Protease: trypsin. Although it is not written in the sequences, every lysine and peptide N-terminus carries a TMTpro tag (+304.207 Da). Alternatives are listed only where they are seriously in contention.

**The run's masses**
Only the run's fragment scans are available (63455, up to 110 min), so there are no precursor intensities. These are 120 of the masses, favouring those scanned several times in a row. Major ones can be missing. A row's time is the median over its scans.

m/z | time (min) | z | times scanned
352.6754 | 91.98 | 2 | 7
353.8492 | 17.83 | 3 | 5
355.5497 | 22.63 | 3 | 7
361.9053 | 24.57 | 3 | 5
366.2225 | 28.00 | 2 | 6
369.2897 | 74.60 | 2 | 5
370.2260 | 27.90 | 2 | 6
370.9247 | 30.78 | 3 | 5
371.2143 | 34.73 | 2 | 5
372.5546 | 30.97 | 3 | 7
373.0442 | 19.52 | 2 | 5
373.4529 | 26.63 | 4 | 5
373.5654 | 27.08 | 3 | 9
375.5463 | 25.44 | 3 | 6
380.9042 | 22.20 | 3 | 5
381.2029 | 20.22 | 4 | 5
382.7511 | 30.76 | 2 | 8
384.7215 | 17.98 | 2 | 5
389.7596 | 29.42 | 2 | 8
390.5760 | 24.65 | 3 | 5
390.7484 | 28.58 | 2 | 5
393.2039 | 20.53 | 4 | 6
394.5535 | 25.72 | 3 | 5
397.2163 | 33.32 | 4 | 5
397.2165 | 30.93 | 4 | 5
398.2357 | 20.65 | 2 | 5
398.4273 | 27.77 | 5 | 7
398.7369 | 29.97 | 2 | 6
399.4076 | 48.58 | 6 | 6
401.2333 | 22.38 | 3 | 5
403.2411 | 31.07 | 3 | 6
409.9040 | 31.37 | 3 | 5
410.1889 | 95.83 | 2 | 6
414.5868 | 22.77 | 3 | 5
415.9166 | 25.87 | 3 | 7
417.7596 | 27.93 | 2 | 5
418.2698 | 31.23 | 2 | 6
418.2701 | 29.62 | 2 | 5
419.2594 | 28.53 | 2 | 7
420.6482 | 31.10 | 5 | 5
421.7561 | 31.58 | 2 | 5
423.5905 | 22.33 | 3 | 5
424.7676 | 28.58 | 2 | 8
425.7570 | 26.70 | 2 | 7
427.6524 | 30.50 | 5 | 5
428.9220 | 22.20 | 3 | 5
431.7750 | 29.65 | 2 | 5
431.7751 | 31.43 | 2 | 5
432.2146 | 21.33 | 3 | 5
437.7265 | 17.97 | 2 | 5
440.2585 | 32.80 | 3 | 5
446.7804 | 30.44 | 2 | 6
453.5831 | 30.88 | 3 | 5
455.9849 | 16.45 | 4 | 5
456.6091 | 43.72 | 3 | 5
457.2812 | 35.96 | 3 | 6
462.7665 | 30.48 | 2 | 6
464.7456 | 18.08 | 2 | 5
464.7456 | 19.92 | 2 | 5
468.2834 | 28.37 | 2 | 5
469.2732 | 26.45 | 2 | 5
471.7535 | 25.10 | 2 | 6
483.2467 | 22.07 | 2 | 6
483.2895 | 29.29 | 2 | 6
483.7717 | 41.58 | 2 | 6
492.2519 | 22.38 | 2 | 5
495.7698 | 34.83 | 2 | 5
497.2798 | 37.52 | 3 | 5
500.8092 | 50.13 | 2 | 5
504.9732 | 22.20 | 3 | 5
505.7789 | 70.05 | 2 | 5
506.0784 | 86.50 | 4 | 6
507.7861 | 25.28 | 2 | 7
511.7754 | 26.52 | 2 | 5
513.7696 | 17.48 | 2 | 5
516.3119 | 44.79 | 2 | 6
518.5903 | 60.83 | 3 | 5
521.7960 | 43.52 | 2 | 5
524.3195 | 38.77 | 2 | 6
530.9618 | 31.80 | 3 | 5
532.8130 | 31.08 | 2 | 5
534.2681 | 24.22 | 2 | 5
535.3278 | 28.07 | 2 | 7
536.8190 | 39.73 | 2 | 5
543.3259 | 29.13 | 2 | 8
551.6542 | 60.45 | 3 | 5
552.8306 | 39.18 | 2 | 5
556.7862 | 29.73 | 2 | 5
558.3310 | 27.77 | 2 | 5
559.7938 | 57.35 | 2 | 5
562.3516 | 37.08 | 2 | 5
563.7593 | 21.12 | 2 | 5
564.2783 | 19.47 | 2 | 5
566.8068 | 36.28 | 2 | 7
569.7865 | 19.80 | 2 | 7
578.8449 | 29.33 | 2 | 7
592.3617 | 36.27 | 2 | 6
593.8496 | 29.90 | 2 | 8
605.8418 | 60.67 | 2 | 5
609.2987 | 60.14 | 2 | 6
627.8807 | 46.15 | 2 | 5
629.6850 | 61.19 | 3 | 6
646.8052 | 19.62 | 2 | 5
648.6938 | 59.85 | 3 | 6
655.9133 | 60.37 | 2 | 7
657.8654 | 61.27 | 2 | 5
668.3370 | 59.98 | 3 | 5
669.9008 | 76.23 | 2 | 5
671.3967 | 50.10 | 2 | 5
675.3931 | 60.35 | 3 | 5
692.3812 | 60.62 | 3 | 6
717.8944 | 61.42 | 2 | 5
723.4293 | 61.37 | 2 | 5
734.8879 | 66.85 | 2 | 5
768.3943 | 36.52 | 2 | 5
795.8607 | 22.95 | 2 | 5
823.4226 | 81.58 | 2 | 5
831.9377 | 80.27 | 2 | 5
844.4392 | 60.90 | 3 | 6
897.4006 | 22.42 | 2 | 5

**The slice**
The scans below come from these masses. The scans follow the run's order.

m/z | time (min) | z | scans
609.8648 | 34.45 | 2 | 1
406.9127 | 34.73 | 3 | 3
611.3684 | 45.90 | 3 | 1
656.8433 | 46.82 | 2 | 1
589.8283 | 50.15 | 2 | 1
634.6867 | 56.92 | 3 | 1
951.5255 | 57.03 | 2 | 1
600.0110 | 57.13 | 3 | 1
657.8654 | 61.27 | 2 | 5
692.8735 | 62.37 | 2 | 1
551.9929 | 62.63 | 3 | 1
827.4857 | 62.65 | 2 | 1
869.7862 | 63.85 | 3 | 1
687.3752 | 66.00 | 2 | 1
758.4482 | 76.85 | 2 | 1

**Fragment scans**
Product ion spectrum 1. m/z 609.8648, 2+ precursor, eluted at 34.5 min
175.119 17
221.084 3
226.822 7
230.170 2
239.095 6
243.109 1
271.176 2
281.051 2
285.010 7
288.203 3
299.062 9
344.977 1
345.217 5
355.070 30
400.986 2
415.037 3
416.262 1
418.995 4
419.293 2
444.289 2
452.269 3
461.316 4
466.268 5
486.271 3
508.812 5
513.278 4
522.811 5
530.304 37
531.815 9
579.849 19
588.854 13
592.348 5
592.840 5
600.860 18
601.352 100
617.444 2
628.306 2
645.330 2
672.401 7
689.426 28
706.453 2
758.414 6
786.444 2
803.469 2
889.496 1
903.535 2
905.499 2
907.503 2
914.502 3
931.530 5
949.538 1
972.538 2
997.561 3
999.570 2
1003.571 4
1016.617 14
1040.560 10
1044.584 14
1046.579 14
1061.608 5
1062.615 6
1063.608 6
Matched peaks: {"y1": 175.119, "internal NQ": 243.109, "y2-17": 271.176, "y2": 288.203, "y3": 416.262, "b1": 461.316, "b5^2+": 466.268, "y4-17": 513.278, "b6^2+": 522.811, "y4": 530.304, "prec-18^2+": 600.860, "prec-17^2+": 601.352, "y5-17": 628.306, "y5": 645.330, "b3-17": 672.401, "b3": 689.426, "y6": 758.414, "b4-17": 786.444, "b4": 803.469, "a5": 903.535, "b5-17": 914.502, "b5": 931.530}
Candidate sequences:
1. RIDNQLR | 99%

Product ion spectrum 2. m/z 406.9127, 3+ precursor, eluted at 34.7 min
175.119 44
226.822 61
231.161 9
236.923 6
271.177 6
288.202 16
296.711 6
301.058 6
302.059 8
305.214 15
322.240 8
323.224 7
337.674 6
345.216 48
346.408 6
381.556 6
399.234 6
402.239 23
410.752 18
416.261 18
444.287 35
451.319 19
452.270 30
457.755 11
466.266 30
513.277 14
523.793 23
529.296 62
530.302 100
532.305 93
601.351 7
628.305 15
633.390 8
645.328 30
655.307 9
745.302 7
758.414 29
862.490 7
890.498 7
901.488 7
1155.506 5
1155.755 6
The same neutral mass as scan 1, at another charge and at about the same time. The peaks in common include scan 1's b5^2+, y1, y2, y3, y4, y5 and y6.
Matched peaks: {"y1": 175.119, "b1^2+": 231.161, "y2-17": 271.177, "y2": 288.202, "tag ion": 305.214, "b3^2+": 345.216, "y3-17": 399.234, "b4^2+": 402.239, "y3": 416.261, "b5-17^2+": 457.755, "b5^2+": 466.266, "y4-17": 513.277, "y4": 530.302, "y5-17": 628.305, "y5": 645.328, "y6": 758.414}
Candidate sequences:
1. RIDNQLR | 99%

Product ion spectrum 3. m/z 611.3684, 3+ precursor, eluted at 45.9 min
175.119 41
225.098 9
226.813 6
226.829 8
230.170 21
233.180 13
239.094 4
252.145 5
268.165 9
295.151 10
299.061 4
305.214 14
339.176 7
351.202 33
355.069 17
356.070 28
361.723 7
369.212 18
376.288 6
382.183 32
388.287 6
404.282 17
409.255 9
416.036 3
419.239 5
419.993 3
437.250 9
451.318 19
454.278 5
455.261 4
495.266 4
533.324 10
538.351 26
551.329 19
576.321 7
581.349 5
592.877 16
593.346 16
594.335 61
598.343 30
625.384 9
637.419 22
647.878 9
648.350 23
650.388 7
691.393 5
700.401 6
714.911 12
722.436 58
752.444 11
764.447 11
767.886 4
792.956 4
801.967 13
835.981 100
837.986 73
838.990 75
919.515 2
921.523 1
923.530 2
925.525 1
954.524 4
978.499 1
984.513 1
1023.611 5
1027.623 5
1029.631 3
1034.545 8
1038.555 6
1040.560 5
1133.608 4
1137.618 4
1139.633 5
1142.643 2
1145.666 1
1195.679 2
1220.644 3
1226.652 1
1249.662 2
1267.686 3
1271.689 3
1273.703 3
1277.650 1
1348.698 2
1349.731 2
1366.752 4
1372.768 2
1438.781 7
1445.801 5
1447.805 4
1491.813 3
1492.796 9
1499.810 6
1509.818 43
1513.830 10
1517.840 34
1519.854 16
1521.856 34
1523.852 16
Matched peaks: {"tag ion": 305.214, "a1": 376.288, "b1": 404.282, "y1": 451.318, "b2": 533.324, "y2": 538.351, "y5^2+": 592.877, "b5^2+": 598.343, "y3": 637.419, "b6^2+": 647.878, "b3": 648.350, "y6^2+": 650.388, "b7^2+": 691.393, "y7^2+": 714.911, "y4": 752.444, "b5": 1195.679}
Candidate sequences:
1. VEDKDVSK | 99%

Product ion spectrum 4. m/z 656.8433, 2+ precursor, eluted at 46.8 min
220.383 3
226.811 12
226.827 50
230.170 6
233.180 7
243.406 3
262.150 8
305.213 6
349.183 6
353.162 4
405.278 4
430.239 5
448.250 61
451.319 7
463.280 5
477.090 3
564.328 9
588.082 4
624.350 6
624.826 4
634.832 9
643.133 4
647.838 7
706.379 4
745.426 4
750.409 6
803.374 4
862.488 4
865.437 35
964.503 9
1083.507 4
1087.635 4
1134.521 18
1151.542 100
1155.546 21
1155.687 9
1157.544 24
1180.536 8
Matched peaks: {"y2": 262.150, "tag ion": 305.213, "y3": 349.183, "y4-18": 430.239, "y4": 448.250, "b2": 463.280, "b3": 564.328, "prec-18^2+": 647.838, "b4": 750.409, "b5": 865.437, "b6": 964.503}
Candidate sequences:
1. GTTWDVSSR | 99%

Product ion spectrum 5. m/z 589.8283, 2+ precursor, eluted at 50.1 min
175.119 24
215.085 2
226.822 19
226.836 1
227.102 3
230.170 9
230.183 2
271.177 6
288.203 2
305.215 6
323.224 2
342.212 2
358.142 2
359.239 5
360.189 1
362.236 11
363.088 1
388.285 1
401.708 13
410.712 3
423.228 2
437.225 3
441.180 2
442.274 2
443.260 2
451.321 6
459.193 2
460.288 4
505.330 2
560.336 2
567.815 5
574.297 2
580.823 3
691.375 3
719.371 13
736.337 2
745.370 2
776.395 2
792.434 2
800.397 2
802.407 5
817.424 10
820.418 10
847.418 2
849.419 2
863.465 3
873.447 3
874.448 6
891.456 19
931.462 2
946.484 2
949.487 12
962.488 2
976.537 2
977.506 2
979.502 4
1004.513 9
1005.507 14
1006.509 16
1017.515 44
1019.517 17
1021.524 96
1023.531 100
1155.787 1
Matched peaks: {"y1": 175.119, "y2-17": 271.177, "y2": 288.203, "tag ion": 305.215, "y3-17": 342.212, "internal PEM": 358.142, "y3": 359.239, "b1": 362.236, "y4-18": 442.274, "y4-17": 443.260, "internal PEMT": 459.193, "y4": 460.288, "a3": 560.336, "y5-17": 574.297, "prec-18^2+": 580.823, "a4": 691.375, "b4": 719.371, "y7-17": 800.397, "b5-18": 802.407, "y7": 817.424, "b5": 820.418, "a6": 863.465, "b6-18": 873.447, "b6": 891.456}
Candidate sequences:
1. GPEMTALR | 99%

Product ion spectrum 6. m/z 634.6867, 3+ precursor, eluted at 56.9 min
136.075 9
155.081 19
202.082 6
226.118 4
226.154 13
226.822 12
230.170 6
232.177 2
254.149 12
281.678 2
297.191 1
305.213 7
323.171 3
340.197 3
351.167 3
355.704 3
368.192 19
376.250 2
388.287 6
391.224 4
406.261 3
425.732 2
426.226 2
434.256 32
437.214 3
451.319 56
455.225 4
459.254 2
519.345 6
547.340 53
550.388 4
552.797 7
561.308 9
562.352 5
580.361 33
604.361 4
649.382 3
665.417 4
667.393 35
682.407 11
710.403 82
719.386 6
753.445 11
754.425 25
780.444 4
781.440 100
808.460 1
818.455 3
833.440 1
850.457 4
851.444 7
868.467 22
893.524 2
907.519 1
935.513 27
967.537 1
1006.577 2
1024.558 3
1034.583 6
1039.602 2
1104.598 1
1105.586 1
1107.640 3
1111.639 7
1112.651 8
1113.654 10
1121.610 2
Matched peaks: {"Imm-Y": 136.075, "internal PG": 155.081, "internal NS": 202.082, "internal APG": 226.118, "internal PGV": 254.149, "y2-18^2+": 281.678, "tag ion": 305.213, "internal PGVN": 368.192, "a1": 406.261, "y5-18^2+": 425.732, "y5-17^2+": 426.226, "b1": 434.256, "y1": 451.319, "internal PGVNS": 455.225, "a2": 519.345, "b2": 547.340, "y8-17^2+": 552.797, "y8^2+": 561.308, "y2-18": 562.352, "y2": 580.361, "y3-18": 649.382, "y3": 667.393, "a3": 682.407, "b3": 710.403, "a4": 753.445, "y4": 754.425, "b4": 781.440, "y5-18": 850.457, "y5-17": 851.444, "y5": 868.467, "a6": 907.519, "b6": 935.513, "y6": 967.537, "y7": 1024.558, "b7": 1034.583, "y8": 1121.610}
Candidate sequences:
1. EIYAPGVNSSEK | 99%

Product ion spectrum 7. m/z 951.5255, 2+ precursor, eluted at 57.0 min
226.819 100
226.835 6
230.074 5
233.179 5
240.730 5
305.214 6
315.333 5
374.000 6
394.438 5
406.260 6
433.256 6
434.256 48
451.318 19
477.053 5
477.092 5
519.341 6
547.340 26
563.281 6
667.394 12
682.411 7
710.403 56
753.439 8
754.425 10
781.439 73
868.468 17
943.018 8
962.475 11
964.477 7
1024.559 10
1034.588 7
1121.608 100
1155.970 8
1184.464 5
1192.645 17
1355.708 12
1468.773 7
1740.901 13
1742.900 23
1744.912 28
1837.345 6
The same neutral mass as scan 6, at another charge and at about the same time. The peaks in common include that scan's b4, b7, y1, y3, y4, y5, y7 and y8.
Matched peaks: {"tag ion": 305.214, "a1": 406.260, "b1": 434.256, "y1": 451.318, "a2": 519.341, "b2": 547.340, "y3": 667.394, "a3": 682.411, "b3": 710.403, "y4": 754.425, "b4": 781.439, "y5": 868.468, "prec-17^2+": 943.018, "y7": 1024.559, "b7": 1034.588, "y8": 1121.608, "y9": 1192.645, "y10": 1355.708}
Candidate sequences:
1. EIYAPGVNSSEK | 99%

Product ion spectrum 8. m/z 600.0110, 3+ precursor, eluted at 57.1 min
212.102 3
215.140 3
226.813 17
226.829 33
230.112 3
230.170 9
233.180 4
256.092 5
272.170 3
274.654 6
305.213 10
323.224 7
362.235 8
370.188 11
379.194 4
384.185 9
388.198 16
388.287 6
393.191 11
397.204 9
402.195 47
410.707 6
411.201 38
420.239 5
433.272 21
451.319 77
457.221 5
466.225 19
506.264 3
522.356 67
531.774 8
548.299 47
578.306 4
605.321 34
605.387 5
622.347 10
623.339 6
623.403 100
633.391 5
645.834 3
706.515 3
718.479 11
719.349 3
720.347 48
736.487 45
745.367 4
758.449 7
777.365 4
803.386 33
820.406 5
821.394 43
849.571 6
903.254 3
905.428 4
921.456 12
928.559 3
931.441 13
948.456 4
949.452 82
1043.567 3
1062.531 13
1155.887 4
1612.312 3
Matched peaks: {"internal TQ-18": 212.102, "internal LT": 215.140, "internal TQ": 230.112, "tag ion": 305.213, "b1": 362.235, "b2": 433.272, "y1": 451.319, "y2": 522.356, "b3": 548.299, "b4": 605.321, "y3-18": 605.387, "y3": 623.403, "y4-18": 718.479, "b5": 720.347, "y4": 736.487, "b6-18": 803.386, "b6": 821.394, "y5": 849.571, "a7": 921.456, "b7-18": 931.441, "b7": 949.452, "b8": 1062.531}
Candidate sequences:
1. GADGN[Deamidated]TQILTAK | 99%

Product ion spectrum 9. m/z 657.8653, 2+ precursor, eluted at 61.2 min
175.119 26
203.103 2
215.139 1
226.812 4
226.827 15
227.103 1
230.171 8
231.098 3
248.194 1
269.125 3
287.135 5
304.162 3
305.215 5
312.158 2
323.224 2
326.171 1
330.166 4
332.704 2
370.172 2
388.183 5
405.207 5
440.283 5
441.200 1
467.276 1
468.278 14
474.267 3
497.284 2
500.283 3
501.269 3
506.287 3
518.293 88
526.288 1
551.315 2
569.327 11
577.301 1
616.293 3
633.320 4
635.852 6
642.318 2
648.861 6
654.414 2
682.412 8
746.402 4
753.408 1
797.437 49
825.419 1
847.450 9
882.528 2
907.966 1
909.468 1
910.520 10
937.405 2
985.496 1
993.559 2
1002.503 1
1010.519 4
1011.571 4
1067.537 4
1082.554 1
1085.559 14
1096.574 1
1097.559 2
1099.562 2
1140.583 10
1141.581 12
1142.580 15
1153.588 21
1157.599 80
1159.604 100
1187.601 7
Matched peaks: {"y1": 175.119, "internal TE-28": 203.103, "internal TI": 215.139, "internal TE": 231.098, "y2-17": 287.135, "y2": 304.162, "tag ion": 305.215, "internal TID-18": 312.158, "internal TID": 330.166, "y3-17": 388.183, "y3": 405.207, "a1": 440.283, "b1": 468.278, "y4-18": 500.283, "y4-17": 501.269, "y4": 518.293, "b2-18": 551.315, "b2": 569.327, "y5-17": 616.293, "y5": 633.320, "prec-18^2+": 648.861, "a3": 654.414, "b3": 682.412, "y6": 746.402, "b4": 797.437, "y7": 847.450, "a5": 882.528, "b5": 910.520, "b6-18": 993.559, "b6": 1011.571}
Candidate sequences:
1. YTIDLTER | 99%

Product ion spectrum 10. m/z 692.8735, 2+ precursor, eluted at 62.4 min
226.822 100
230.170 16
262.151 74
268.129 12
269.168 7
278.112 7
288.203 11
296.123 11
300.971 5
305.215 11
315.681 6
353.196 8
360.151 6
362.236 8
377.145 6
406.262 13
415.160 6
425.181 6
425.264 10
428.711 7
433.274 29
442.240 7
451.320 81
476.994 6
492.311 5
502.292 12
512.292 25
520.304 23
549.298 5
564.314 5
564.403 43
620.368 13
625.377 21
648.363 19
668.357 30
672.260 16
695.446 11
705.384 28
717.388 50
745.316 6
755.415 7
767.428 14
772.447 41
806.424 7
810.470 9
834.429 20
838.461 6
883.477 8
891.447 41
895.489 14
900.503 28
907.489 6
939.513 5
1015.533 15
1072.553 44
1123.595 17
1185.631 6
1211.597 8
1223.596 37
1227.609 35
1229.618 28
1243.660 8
Matched peaks: {"y2": 262.151, "tag ion": 305.215, "y3-17": 360.151, "b1": 406.262, "b3": 668.357, "y7": 717.388, "b4": 767.428, "a5": 810.470, "b5": 838.461, "b6": 895.489, "b8": 1123.595}
Candidate sequences:
1. TFDVAGIDSR | 99%

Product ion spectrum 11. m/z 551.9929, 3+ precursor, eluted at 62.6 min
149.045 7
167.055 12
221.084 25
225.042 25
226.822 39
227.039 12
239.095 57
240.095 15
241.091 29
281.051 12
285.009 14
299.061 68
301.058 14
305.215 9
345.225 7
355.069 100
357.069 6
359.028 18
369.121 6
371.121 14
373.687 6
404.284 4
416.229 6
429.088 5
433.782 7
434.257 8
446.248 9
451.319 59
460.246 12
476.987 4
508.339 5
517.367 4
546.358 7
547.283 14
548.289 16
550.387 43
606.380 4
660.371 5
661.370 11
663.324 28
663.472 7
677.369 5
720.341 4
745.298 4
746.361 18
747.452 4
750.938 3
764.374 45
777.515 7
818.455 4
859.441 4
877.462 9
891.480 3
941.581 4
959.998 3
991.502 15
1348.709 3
Matched peaks: {"tag ion": 305.215, "b1": 434.257, "y1": 451.319, "y2": 550.387, "b3": 663.324, "y3": 663.472, "b4-18": 746.361, "b4": 764.374, "y4": 777.515, "b5-18": 859.441, "b5": 877.462, "b6": 991.502}
Candidate sequences:
1. ENDTINLVK | 99%

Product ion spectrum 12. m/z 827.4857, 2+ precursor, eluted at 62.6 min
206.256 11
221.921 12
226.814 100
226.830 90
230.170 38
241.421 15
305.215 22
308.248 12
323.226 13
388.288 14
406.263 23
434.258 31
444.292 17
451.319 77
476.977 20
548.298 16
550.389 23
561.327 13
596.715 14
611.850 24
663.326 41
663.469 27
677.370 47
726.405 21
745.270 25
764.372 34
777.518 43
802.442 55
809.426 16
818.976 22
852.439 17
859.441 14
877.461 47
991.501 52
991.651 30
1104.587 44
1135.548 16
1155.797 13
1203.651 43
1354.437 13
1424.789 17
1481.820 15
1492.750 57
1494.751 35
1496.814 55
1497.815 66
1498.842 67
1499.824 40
The same neutral mass as scan 11, at another charge and at about the same time. Recurring here: scan 11's b3, b4, b5, b6, y1, y2, y3 and y4.
Matched peaks: {"tag ion": 305.215, "a1": 406.263, "b1": 434.258, "y1": 451.319, "b2": 548.298, "y2": 550.389, "b3": 663.326, "y3": 663.469, "b4": 764.372, "y4": 777.518, "prec-17^2+": 818.976, "b5-18": 859.441, "b5": 877.461, "b6": 991.501, "y6": 991.651, "b7": 1104.587, "b8": 1203.651}
Candidate sequences:
1. ENDTINLVK | 99%

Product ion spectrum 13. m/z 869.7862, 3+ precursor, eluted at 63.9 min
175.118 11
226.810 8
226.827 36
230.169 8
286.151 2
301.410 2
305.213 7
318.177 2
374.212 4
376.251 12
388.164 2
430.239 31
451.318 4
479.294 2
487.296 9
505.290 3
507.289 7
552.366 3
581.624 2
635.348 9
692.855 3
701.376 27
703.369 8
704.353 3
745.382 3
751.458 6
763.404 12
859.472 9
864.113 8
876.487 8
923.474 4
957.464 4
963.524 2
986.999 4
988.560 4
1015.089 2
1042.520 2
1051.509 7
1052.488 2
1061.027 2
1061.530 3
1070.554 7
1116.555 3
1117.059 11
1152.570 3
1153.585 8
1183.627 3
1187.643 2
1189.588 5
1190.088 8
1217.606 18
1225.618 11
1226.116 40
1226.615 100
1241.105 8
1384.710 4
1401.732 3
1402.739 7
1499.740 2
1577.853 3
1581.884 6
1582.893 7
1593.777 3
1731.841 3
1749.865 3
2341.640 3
Matched peaks: {"y1": 175.118, "y2-17": 286.151, "tag ion": 305.213, "y3": 374.212, "b1": 376.251, "internal MQQ": 388.164, "y7^2+": 430.239, "a2": 479.294, "y4": 487.296, "b2": 507.289, "b3": 635.348, "y12-17^2+": 692.855, "y12^2+": 701.376, "y6": 703.369, "b4": 763.404, "y7": 859.472, "prec-17^3+": 864.113, "b5": 876.487, "y8-17": 957.464, "b6": 963.524, "y17^2+": 986.999, "y18-17^2+": 1042.520, "b16^2+": 1061.027, "b16^2+ M+1": 1061.530, "y9-17": 1070.554, "y19^2+": 1116.555, "y10-17": 1183.627, "b8-17": 1189.588, "y12-17": 1384.710, "y12": 1401.732, "y13-17": 1499.740, "y15": 1731.841}
Candidate sequences:
1. AMQQLSQDNSIIDRSELAQR | 99%

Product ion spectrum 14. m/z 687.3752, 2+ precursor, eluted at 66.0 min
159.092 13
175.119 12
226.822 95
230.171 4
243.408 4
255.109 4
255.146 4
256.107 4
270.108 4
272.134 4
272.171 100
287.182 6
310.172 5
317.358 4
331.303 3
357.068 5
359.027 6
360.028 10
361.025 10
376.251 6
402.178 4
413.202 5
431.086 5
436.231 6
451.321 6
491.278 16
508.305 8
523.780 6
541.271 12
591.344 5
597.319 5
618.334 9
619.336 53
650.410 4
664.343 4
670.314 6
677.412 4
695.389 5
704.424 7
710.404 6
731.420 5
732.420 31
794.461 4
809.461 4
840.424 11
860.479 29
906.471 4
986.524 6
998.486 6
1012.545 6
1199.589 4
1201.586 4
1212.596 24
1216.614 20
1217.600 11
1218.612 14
Matched peaks: {"y1": 175.119, "y2-17": 272.134, "y3": 436.231, "b2": 597.319, "y5": 664.343, "b3": 710.404, "y7": 906.471}
Candidate sequences:
1. YEIVEFNR | 90%

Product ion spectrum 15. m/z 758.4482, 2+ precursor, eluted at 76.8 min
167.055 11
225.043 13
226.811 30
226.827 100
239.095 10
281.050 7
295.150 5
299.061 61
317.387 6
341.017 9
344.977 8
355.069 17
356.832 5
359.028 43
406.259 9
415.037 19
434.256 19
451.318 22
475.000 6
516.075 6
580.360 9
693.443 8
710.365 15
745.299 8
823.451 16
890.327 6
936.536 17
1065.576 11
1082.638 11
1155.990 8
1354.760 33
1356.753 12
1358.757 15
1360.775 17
Matched peaks: {"a1": 406.259, "b1": 434.256, "y1": 451.318, "y2": 580.360, "y3": 693.443, "b3": 710.365, "b4": 823.451, "b5": 936.536, "b6": 1065.576, "y6": 1082.638}
Candidate sequences:
1. EFELLEK | 98%

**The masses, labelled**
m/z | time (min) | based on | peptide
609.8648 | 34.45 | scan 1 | RIDNQLR
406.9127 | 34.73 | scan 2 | RIDNQLR
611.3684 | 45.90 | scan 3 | VEDKDVSK
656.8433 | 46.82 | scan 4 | GTTWDVSSR
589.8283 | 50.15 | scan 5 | GPEMTALR
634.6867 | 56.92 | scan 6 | EIYAPGVNSSEK
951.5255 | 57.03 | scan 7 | EIYAPGVNSSEK
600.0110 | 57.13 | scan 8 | GADGN[Deamidated]TQILTAK
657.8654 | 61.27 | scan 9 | YTIDLTER
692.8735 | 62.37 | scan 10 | TFDVAGIDSR
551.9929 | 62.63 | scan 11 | ENDTINLVK
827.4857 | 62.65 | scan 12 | ENDTINLVK
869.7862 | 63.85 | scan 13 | AMQQLSQDNSIIDRSELAQR
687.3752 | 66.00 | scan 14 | YEIVEFNR
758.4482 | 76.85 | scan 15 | EFELLEK